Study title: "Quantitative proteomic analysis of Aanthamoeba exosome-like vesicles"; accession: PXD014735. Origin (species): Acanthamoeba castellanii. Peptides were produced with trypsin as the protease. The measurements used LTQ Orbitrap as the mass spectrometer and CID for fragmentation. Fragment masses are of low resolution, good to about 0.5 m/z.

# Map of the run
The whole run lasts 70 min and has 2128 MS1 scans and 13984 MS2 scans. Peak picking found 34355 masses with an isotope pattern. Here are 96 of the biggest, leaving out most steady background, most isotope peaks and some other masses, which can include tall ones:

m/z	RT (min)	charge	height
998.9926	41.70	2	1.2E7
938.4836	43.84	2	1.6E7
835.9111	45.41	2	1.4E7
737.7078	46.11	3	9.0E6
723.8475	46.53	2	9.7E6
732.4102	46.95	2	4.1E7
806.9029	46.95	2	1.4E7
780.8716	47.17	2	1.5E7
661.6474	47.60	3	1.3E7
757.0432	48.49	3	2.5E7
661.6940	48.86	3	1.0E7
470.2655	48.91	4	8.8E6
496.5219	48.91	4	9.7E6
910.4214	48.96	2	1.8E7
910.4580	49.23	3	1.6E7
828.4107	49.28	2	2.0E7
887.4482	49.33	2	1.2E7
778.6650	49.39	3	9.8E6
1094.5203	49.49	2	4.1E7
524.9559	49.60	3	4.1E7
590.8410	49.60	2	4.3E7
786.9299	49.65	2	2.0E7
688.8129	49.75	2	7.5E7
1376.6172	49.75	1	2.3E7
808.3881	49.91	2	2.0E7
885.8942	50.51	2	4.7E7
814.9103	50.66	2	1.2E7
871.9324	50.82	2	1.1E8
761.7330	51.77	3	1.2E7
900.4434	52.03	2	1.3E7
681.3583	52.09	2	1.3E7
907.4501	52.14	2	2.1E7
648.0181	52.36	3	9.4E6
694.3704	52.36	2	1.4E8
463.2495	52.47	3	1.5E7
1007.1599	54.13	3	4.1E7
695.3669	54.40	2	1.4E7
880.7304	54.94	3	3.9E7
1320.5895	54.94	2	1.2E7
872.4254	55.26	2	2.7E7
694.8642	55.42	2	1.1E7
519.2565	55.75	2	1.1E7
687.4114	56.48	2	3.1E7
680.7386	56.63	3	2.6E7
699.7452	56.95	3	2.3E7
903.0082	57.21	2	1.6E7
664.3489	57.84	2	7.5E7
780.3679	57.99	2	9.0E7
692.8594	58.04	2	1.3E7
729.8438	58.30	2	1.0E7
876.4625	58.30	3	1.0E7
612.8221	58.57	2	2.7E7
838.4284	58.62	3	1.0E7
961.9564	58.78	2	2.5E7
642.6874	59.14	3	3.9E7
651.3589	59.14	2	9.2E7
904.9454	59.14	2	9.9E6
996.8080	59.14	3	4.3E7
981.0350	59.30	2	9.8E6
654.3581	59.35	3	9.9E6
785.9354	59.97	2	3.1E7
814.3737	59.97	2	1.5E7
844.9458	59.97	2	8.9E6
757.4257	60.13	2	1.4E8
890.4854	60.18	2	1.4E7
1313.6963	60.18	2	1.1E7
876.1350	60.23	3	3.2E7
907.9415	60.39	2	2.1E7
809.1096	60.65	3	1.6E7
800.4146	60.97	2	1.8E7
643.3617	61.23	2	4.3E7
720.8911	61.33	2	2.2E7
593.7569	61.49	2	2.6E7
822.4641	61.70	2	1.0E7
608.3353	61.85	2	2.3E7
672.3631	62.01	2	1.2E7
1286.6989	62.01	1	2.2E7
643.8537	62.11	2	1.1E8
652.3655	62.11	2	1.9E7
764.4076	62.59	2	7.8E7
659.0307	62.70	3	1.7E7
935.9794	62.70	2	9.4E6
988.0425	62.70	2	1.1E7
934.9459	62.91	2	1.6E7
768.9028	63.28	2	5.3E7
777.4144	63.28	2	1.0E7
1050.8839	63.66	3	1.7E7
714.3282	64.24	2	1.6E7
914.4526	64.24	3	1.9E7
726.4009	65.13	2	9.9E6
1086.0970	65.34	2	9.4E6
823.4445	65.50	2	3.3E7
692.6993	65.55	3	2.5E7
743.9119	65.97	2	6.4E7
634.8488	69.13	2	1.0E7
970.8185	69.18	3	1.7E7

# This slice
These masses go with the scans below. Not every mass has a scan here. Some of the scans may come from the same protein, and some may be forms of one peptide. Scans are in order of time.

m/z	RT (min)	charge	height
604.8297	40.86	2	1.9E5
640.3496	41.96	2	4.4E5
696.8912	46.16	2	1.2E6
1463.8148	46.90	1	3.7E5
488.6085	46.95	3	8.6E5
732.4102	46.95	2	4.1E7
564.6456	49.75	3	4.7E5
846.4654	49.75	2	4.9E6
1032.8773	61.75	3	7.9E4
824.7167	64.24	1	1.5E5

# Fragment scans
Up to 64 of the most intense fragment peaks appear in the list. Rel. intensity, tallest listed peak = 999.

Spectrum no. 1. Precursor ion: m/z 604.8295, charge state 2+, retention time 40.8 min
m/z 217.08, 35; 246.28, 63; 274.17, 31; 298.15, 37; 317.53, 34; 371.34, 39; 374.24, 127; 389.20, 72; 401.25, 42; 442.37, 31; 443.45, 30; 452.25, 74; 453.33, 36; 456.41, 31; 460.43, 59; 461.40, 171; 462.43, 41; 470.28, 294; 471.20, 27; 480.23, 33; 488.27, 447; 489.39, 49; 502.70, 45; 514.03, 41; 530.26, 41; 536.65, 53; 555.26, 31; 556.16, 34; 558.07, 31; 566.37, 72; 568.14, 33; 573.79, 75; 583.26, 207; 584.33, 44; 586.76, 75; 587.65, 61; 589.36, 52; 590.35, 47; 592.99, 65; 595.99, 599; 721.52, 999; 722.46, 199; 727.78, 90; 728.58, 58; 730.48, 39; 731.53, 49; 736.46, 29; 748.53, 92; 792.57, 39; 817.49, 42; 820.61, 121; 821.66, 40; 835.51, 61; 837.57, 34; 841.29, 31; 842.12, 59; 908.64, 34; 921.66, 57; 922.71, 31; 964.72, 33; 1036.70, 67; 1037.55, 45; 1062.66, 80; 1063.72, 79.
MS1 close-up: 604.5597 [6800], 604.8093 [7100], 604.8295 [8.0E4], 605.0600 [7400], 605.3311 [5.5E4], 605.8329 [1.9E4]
Possible sequences:
1) ATDTVLFSGAVK | 0.99
Explained peaks: 246.28 (y2); 374.24 (y4); 461.40 (y5); 721.52 (y7); 820.61 (y8); 921.66 (y9); 1036.70 (y10); 389.20 (b4); 488.27 (b5); 748.53 (b7); 835.51 (b8); 1062.66 (b11); 470.28 (b5-H2O); 583.26 (b6-H2O); 730.48 (b7-H2O); 817.49 (b8-H2O); 595.99 (prec-H2O^2); 462.43 (y5 iso1); 471.20 (b5-H2O iso1); 489.39 (b5 iso1); 584.33 (b6-H2O iso1); 722.46 (y7 iso1); 821.66 (y8 iso1); 922.71 (y9 iso1); 1037.55 (y10 iso1)

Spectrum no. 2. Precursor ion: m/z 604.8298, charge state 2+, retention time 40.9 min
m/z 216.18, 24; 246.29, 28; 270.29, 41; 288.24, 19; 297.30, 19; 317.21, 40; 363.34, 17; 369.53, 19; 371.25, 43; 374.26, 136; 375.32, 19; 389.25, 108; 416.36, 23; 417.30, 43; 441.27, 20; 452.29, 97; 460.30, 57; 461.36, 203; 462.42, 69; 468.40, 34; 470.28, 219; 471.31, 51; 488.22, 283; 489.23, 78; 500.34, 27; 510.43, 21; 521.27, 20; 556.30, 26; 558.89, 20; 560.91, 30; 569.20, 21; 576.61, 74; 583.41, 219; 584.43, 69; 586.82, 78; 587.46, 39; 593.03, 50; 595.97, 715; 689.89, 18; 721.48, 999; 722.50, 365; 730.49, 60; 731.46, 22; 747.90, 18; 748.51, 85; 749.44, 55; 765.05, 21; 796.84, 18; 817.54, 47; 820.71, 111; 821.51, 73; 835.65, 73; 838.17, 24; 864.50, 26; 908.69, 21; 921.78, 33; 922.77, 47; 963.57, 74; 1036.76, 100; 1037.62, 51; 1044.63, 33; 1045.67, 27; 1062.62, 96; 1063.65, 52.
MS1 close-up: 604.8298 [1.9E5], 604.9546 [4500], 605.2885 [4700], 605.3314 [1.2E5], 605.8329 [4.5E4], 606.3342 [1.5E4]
The same precursor as scan 1 and at about the same time. The peaks in common include scan 1's b8, b11, y2, y4, y5, y7, y8 and y10.
Possible sequences:
1) ATDTVLFSGAVK | 0.99
Explained peaks: 246.29 (y2); 317.21 (y3); 374.26 (y4); 461.36 (y5); 721.48 (y7); 820.71 (y8); 1036.76 (y10); 288.24 (b3); 389.25 (b4); 488.22 (b5); 748.51 (b7); 835.65 (b8); 963.57 (b10); 1062.62 (b11); 452.29 (y9-H2O^2); 270.29 (b3-H2O); 371.25 (b4-H2O); 470.28 (b5-H2O); 583.41 (b6-H2O); 730.49 (b7-H2O); 817.54 (b8-H2O); 1044.63 (b11-H2O); 460.30 (a5); 864.50 (a9); 595.97 (prec-H2O^2); 375.32 (y4 iso1); 462.42 (y5 iso1); 489.23 (b5 iso1); 584.43 (b6-H2O iso1); 722.50 (y7 iso1); 731.46 (b7-H2O iso1); 1037.62 (y10 iso1); 1045.67 (b11-H2O iso1); 1063.65 (b11 iso1)

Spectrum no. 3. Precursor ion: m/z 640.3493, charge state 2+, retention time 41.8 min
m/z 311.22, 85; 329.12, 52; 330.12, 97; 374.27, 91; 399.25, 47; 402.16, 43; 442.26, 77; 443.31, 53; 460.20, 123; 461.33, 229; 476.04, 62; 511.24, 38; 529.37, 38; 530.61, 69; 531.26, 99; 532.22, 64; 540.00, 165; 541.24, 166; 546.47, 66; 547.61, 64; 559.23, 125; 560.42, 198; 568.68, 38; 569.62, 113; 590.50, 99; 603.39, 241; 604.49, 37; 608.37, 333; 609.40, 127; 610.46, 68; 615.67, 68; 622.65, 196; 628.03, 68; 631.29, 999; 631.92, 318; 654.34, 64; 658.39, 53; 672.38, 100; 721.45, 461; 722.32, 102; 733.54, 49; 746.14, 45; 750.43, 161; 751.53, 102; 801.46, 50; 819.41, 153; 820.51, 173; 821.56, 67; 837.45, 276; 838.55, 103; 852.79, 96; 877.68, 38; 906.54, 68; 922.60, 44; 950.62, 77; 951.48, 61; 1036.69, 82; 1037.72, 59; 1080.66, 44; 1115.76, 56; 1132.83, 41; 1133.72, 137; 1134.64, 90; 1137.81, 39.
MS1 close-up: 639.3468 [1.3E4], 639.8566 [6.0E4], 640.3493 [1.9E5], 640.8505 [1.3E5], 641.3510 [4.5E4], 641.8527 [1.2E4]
Compared with scan 2, this peptide measures about 71.04 Da heavier. Recurring here: scan 2's y4, y5, y7, y8 and y10. Moved by the same mass: scan 2's b4 to 460.20 (b5 here), b5 to 559.23 (b6 here), b7 to 819.41 (b8 here), b8 to 906.54 (b9 here), b11 to 1133.72 (b12 here).
Possible sequences:
1) AATDTVLFSGAVK | 0.99
Explained peaks: 374.27 (y4); 461.33 (y5); 608.37 (y6); 721.45 (y7); 820.51 (y8); 1036.69 (y10); 569.62 (y11^2); 460.20 (b5); 559.23 (b6); 672.38 (b7); 819.41 (b8); 906.54 (b9); 1133.72 (b12); 442.26 (b5-H2O); 541.24 (b6-H2O); 654.34 (b7-H2O); 801.46 (b8-H2O); 531.26 (a6); 631.29 (prec-H2O^2); 609.40 (y6 iso1); 722.32 (y7 iso1); 821.56 (y8 iso1); 1037.72 (y10 iso1); 1134.64 (b12 iso1)

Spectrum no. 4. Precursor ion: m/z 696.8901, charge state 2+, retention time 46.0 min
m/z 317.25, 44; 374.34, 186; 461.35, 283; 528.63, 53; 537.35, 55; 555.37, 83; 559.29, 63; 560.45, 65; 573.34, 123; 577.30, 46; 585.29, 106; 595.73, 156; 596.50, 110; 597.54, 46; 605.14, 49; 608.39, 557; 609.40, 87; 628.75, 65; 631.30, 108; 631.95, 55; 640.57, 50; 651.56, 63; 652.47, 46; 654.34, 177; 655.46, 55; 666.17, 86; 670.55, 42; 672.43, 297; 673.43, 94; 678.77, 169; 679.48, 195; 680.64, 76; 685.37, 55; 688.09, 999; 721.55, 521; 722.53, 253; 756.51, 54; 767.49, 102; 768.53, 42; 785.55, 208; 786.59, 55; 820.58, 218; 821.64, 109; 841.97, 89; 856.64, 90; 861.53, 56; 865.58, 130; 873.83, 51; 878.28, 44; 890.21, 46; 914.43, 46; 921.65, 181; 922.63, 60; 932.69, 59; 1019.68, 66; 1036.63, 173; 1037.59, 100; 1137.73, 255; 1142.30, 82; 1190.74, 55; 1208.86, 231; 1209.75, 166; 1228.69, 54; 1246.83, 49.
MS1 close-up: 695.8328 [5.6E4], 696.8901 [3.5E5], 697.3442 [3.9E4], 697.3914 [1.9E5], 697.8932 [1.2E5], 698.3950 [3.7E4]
Relative to scan 3, the neutral mass is about 113.08 Da heavier. Shared peaks include that scan's y4, y5, y6, y7, y8 and y10. Moved by the same mass: that scan's b5 to 573.34 (b6 here), b6 to 672.43 (b7 here), b7 to 785.55 (b8 here), b8 to 932.69 (b9 here), b12 to 1246.83 (b13 here).
Possible sequences:
1) IAATDTVLFSGAVK | 0.99
Explained peaks: 317.25 (y3); 374.34 (y4); 461.35 (y5); 608.39 (y6); 721.55 (y7); 820.58 (y8); 921.65 (y9); 1036.63 (y10); 1137.73 (y11); 1208.86 (y12); 605.14 (y12^2); 640.57 (y13^2); 573.34 (b6); 672.43 (b7); 785.55 (b8); 932.69 (b9); 1246.83 (b13); 1190.74 (y12-H2O); 555.37 (b6-H2O); 654.34 (b7-H2O); 767.49 (b8-H2O); 1228.69 (b13-H2O); 688.09 (prec-H2O^2); 609.40 (y6 iso1); 673.43 (b7 iso1); 722.53 (y7 iso1); 786.59 (b8 iso1); 821.64 (y8 iso1); 922.63 (y9 iso1); 1037.59 (y10 iso1); 1209.75 (y12 iso1)

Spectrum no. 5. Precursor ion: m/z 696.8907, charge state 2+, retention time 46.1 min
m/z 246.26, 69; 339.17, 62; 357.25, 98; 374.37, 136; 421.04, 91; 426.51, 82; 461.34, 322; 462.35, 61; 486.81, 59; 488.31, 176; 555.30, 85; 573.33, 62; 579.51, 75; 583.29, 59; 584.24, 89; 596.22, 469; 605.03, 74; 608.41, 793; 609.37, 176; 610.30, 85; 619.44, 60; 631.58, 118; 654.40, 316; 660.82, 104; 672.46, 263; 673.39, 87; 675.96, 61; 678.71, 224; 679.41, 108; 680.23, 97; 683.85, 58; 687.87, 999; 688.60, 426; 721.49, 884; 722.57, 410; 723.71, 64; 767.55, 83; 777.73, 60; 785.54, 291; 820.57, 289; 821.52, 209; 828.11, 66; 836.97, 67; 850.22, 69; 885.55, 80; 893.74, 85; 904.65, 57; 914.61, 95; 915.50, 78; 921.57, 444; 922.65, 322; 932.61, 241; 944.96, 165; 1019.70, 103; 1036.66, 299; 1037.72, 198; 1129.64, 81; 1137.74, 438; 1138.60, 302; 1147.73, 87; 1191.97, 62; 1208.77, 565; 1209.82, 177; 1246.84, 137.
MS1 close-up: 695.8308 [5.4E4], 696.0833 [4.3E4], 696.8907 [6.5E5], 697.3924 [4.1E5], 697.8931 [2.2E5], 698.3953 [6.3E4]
The same precursor as scan 4 and at about the same time. Shared peaks include scan 4's y6, y7, y8, y9, y10, y11, y12 and y12^2.
Possible sequences:
1) IAATDTVLFSGAVK | 0.99
Explained peaks: 246.26 (y2); 374.37 (y4); 461.34 (y5); 608.41 (y6); 721.49 (y7); 820.57 (y8); 921.57 (y9); 1036.66 (y10); 1137.74 (y11); 1208.77 (y12); 605.03 (y12^2); 357.25 (b4); 573.33 (b6); 672.46 (b7); 785.54 (b8); 932.61 (b9); 1019.70 (b10); 1147.73 (b12); 1246.84 (b13); 631.58 (y13-H2O^2); 339.17 (b4-H2O); 555.30 (b6-H2O); 654.40 (b7-H2O); 767.55 (b8-H2O); 914.61 (b9-H2O); 1129.64 (b12-H2O); 687.87 (prec-H2O^2); 462.35 (y5 iso1); 609.37 (y6 iso1); 673.39 (b7 iso1); 722.57 (y7 iso1); 922.65 (y9 iso1); 1037.72 (y10 iso1); 1138.60 (y11 iso1); 1209.82 (y12 iso1)

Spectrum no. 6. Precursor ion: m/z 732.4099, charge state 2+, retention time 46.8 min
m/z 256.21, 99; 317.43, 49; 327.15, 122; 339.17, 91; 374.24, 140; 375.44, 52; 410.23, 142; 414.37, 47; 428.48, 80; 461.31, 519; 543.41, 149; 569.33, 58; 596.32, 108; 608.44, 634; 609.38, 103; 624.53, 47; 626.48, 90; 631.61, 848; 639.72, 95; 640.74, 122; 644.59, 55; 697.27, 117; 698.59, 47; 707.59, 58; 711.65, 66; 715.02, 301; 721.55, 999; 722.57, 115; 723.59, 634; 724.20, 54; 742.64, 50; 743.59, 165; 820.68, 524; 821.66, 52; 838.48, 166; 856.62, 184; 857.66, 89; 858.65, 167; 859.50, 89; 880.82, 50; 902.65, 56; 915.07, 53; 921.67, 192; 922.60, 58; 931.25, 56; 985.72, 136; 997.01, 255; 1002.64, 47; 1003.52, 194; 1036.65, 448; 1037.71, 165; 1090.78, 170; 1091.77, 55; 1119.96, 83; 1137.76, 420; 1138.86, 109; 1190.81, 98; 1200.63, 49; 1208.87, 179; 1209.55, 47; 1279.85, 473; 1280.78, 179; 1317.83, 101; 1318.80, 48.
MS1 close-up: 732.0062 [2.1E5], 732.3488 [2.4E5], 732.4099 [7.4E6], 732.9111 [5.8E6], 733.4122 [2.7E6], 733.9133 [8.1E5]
Against scan 5, this peptide measures about 71.04 Da heavier. Shared peaks include scan 5's y5, y6, y7, y8, y9, y10, y11 and y12. Shifted by that mass: that scan's b4 to 428.48 (b5 here), b6 to 644.59 (b7 here), b7 to 743.59 (b8 here), b8 to 856.62 (b9 here), b9 to 1003.52 (b10 here).
Possible sequences:
1) AIAATDTVLFSGAVK | 0.99
Explained peaks: 317.43 (y3); 374.24 (y4); 461.31 (y5); 608.44 (y6); 721.55 (y7); 820.68 (y8); 921.67 (y9); 1036.65 (y10); 1137.76 (y11); 1208.87 (y12); 1279.85 (y13); 640.74 (y13^2); 697.27 (y14^2); 256.21 (b3); 428.48 (b5); 543.41 (b6); 644.59 (b7); 743.59 (b8); 856.62 (b9); 1003.52 (b10); 1090.78 (b11); 1317.83 (b14); 631.61 (y13-H2O^2); 626.48 (b7-H2O); 985.72 (b10-H2O); 1200.63 (b13-H2O); 1190.81 (y12-H2O or a13); 723.59 (prec-H2O^2); 609.38 (y6 iso1); 722.57 (y7 iso1); 821.66 (y8 iso1); 857.66 (b9 iso1); 922.60 (y9 iso1); 1037.71 (y10 iso1); 1091.77 (b11 iso1); 1138.86 (y11 iso1); 1280.78 (y13 iso1); 1318.80 (b14 iso1)

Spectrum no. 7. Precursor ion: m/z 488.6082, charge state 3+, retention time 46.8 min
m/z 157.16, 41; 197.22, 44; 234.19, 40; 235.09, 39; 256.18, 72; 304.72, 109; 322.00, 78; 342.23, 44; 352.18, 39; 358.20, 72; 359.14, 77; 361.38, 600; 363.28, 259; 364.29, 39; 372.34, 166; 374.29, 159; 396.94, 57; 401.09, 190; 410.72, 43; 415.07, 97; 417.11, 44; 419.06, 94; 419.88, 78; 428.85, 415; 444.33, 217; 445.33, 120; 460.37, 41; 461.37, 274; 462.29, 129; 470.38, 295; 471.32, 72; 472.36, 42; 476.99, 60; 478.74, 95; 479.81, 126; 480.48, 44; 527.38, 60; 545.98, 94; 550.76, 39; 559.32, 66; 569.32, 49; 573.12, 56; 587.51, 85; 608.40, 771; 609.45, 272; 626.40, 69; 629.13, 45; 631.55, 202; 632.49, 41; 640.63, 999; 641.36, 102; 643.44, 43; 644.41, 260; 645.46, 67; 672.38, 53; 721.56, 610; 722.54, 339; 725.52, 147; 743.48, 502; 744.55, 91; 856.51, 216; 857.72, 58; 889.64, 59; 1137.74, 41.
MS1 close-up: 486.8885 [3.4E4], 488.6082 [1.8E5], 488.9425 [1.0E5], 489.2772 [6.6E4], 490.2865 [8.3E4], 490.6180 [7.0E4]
Same neutral mass as scan 6, at another charge and at about the same time. Shared peaks include scan 6's b8, b9, y4, y5, y6, y7, y11 and y13^2.
Possible sequences:
1) AIAATDTVLFSGAVK | 0.99
Explained peaks: 374.29 (y4); 461.37 (y5); 608.40 (y6); 304.72 (y6^2); 721.56 (y7); 361.38 (y7^2); 1137.74 (y11); 569.32 (y11^2); 640.63 (y13^2); 256.18 (b3); 644.41 (b7); 743.48 (b8); 372.34 (b8^2); 856.51 (b9); 428.85 (b9^2); 545.98 (b11^2); 444.33 (y5-NH3); 631.55 (y13-H2O^2); 626.40 (b7-H2O); 725.52 (b8-H2O); 363.28 (b8-H2O^2); 157.16 (a2); 609.45 (y6 iso1); 645.46 (b7 iso1); 722.54 (y7 iso1); 744.55 (b8 iso1)

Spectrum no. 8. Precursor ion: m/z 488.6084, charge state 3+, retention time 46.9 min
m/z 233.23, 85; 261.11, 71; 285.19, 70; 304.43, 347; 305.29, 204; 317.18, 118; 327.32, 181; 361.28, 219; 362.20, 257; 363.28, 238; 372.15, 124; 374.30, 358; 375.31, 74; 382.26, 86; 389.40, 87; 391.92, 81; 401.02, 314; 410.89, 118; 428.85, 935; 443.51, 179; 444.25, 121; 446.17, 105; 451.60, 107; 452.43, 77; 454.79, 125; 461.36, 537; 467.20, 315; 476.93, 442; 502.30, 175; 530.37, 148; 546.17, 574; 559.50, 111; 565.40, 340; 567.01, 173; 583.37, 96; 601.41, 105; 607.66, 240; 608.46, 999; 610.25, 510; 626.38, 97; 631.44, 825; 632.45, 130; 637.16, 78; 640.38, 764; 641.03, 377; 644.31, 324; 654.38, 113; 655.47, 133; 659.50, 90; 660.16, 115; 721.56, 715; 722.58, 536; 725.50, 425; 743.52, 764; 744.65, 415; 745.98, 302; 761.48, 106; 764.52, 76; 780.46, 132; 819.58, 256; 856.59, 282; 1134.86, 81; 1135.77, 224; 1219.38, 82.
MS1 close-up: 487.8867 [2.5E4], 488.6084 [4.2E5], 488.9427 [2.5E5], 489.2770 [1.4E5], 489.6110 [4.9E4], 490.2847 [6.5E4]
The same precursor as scan 7 and at about the same time. The peaks in common include scan 7's b9^2, b11^2, y4, y5, y6, y7, y7^2 and y13^2.
Possible sequences:
1) AIAATDTVLFSGAVK | 0.99
Explained peaks: 317.18 (y3); 374.30 (y4); 461.36 (y5); 608.46 (y6); 721.56 (y7); 361.28 (y7^2); 410.89 (y8^2); 640.38 (y13^2); 327.32 (b4); 644.31 (b7); 743.52 (b8); 372.15 (b8^2); 856.59 (b9); 428.85 (b9^2); 502.30 (b10^2); 546.17 (b11^2); 610.25 (b13^2); 659.50 (b14^2); 626.38 (b7-H2O); 725.50 (b8-H2O); 565.40 (b12-H2O^2); 375.31 (y4 iso1); 744.65 (b8 iso1)

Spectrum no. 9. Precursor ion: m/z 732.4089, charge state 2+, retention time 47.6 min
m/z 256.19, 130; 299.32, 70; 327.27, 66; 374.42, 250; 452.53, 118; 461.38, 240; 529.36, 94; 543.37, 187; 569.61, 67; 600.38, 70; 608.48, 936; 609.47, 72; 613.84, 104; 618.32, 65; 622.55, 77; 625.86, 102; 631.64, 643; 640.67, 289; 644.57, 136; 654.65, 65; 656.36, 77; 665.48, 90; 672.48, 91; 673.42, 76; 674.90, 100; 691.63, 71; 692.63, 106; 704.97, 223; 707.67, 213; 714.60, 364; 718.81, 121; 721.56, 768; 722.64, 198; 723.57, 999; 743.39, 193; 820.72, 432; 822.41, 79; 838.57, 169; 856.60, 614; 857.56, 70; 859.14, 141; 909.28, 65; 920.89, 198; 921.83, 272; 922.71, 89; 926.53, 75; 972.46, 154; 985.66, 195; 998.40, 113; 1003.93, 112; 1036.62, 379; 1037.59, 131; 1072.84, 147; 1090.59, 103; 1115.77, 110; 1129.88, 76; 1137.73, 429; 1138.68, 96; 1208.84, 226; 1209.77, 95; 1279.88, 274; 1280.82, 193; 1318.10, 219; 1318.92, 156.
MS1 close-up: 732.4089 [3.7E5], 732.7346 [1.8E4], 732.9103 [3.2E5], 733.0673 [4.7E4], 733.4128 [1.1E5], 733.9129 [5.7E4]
The same neutral mass as scan 8, at another charge. Recurring here: scan 8's b7, b8, b9, y4, y5, y6, y7 and y13^2.
Possible sequences:
1) AIAATDTVLFSGAVK | 0.99
Explained peaks: 374.42 (y4); 461.38 (y5); 608.48 (y6); 721.56 (y7); 820.72 (y8); 921.83 (y9); 1036.62 (y10); 1137.73 (y11); 569.61 (y11^2); 1208.84 (y12); 1279.88 (y13); 640.67 (y13^2); 256.19 (b3); 327.27 (b4); 543.37 (b6); 644.57 (b7); 743.39 (b8); 856.60 (b9); 1090.59 (b11); 631.64 (y13-H2O^2); 838.57 (b9-H2O); 985.66 (b10-H2O); 1072.84 (b11-H2O); 1129.88 (b12-H2O); 723.57 (prec-H2O^2); 609.47 (y6 iso1); 722.64 (y7 iso1); 857.56 (b9 iso1); 922.71 (y9 iso1); 1037.59 (y10 iso1); 1138.68 (y11 iso1); 1209.77 (y12 iso1); 1280.82 (y13 iso1)

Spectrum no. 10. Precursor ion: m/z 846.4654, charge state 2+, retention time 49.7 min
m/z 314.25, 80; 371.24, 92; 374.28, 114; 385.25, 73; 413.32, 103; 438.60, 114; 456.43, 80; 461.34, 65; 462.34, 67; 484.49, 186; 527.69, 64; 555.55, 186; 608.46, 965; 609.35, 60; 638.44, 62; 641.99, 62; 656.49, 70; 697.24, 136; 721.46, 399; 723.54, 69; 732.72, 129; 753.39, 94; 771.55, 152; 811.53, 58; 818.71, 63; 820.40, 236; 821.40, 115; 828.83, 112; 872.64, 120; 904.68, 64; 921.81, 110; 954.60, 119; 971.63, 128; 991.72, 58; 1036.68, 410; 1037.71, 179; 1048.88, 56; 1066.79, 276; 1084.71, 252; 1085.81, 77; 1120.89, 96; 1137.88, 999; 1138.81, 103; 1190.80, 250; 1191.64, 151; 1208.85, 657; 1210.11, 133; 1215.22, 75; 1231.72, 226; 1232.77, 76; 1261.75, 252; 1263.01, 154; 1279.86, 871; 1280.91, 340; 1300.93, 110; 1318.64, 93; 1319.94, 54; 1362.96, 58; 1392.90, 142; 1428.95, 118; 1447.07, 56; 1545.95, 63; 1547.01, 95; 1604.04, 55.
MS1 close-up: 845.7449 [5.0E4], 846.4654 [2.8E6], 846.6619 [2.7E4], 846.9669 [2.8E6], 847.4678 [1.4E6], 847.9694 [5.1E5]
Relative to scan 6, this peptide measures about 228.11 Da heavier. The peaks in common include that scan's y7, y8, y9, y10, y11, y12, y13 and y14^2. Shifted by that mass: that scan's b3 to 484.49 (b5 here), b5 to 656.49 (b7 here), b6 to 771.55 (b8 here), b7 to 872.64 (b9 here), b8 to 971.63 (b10 here).
Possible sequences:
1) VEAIAATDTVLFSGAVK | 0.99
Explained peaks: 374.28 (y4); 461.34 (y5); 608.46 (y6); 721.46 (y7); 820.40 (y8); 921.81 (y9); 1036.68 (y10); 1137.88 (y11); 1208.85 (y12); 1279.86 (y13); 1392.90 (y14); 697.24 (y14^2); 732.72 (y15^2); 413.32 (b4); 484.49 (b5); 555.55 (b6); 656.49 (b7); 771.55 (b8); 872.64 (b9); 971.63 (b10); 1084.71 (b11); 1231.72 (b12); 1318.64 (b13); 1545.95 (b16); 904.68 (y9-NH3); 1190.80 (y12-H2O); 1261.75 (y13-H2O); 723.54 (y15-H2O^2); 638.44 (b7-H2O); 753.39 (b8-H2O); 1066.79 (b11-H2O); 1300.93 (b13-H2O); 1428.95 (b15-H2O); 385.25 (a4); 456.43 (a5); 609.35 (y6 iso1); 821.40 (y8 iso1); 1037.71 (y10 iso1); 1085.81 (b11 iso1); 1138.81 (y11 iso1); 1191.64 (y12-H2O iso1); 1232.77 (b12 iso1); 1280.91 (y13 iso1)

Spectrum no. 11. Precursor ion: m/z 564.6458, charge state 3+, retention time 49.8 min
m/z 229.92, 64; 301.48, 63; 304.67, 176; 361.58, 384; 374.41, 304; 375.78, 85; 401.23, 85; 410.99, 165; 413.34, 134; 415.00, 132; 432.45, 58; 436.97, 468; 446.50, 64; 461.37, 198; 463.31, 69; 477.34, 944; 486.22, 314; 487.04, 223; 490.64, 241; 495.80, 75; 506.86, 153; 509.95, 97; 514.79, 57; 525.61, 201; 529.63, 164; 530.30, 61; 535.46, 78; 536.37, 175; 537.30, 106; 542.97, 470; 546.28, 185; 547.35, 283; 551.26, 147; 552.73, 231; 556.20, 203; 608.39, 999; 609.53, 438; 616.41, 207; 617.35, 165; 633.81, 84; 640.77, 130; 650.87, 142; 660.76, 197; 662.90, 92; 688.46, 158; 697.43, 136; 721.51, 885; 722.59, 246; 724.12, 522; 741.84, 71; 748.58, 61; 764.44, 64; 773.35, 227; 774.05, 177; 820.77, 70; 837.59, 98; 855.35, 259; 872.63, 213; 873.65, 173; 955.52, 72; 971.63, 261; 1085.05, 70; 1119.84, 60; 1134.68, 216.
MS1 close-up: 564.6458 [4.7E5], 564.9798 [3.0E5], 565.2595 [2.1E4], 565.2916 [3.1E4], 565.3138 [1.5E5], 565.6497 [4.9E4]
Same neutral mass as scan 10, at another charge and at about the same time. Recurring here: that scan's b4, b9, b10, y4, y5, y6, y7 and y8.
Possible sequences:
1) VEAIAATDTVLFSGAVK | 0.90
Explained peaks: 374.41 (y4); 461.37 (y5); 608.39 (y6); 721.51 (y7); 361.58 (y7^2); 820.77 (y8); 410.99 (y8^2); 640.77 (y13^2); 413.34 (b4); 872.63 (b9); 436.97 (b9^2); 971.63 (b10); 486.22 (b10^2); 542.97 (b11^2); 616.41 (b12^2); 724.12 (b15^2); 509.95 (y10-H2O^2); 477.34 (b10-H2O^2); 764.44 (b16-H2O^2); 609.53 (y6 iso1); 722.59 (y7 iso1)

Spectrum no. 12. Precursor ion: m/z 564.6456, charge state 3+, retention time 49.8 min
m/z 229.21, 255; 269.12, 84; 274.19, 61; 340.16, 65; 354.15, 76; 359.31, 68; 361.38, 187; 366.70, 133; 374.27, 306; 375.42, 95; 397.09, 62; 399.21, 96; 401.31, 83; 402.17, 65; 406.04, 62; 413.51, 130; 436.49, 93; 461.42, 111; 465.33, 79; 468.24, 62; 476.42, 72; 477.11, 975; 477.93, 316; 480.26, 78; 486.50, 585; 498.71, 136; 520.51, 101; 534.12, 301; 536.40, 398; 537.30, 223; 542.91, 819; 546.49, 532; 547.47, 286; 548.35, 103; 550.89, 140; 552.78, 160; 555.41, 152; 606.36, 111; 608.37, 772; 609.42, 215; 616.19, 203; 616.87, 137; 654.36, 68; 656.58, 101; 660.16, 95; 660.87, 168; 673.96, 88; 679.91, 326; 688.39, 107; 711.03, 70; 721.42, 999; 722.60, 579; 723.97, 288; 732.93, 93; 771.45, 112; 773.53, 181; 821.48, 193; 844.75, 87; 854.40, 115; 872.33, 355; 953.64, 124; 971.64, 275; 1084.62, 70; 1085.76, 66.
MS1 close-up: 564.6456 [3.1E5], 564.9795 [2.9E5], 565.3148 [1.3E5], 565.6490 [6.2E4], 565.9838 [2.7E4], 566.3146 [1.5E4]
Same precursor as scan 11 and at about the same time. The peaks in common include that scan's b9, b10, b10^2, b11^2, y4, y6, y7 and y7^2.
Possible sequences:
1) VEAIAATDTVLFSGAVK | 0.99
Explained peaks: 374.27 (y4); 608.37 (y6); 721.42 (y7); 361.38 (y7^2); 555.41 (b6); 771.45 (b8); 872.33 (b9); 971.64 (b10); 486.50 (b10^2); 1084.62 (b11); 542.91 (b11^2); 660.16 (b13^2); 773.53 (b16^2); 229.21 (b2 or y2-NH3); 461.42 (y9^2 or y5); 375.42 (y4 iso1); 609.42 (y6 iso1); 722.60 (y7 iso1)

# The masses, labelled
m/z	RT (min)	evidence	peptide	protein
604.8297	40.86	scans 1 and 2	ATDTVLFSGAVK	Leucine-binding protein domain-containing protein (L8H749)
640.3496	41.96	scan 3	AATDTVLFSGAVK	Leucine-binding protein domain-containing protein (L8H749)
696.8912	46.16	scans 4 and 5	IAATDTVLFSGAVK	Leucine-binding protein domain-containing protein (L8H749)
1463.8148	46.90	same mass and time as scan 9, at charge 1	AIAATDTVLFSGAVK	Leucine-binding protein domain-containing protein (L8H749)
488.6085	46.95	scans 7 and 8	AIAATDTVLFSGAVK	Leucine-binding protein domain-containing protein (L8H749)
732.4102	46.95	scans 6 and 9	AIAATDTVLFSGAVK	Leucine-binding protein domain-containing protein (L8H749)
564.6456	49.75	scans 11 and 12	VEAIAATDTVLFSGAVK	Leucine-binding protein domain-containing protein (L8H749)
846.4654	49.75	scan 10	VEAIAATDTVLFSGAVK	Leucine-binding protein domain-containing protein (L8H749)
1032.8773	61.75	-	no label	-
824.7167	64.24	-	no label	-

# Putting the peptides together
- Scans 1, 2, 3, 4, 5, 6, 7, 8, 9, 10, 11 and 12: 5 peptides of Leucine-binding protein domain-containing protein (ACA1_279470, L8H749). These scans cover residues 551-567 of its 586 residues.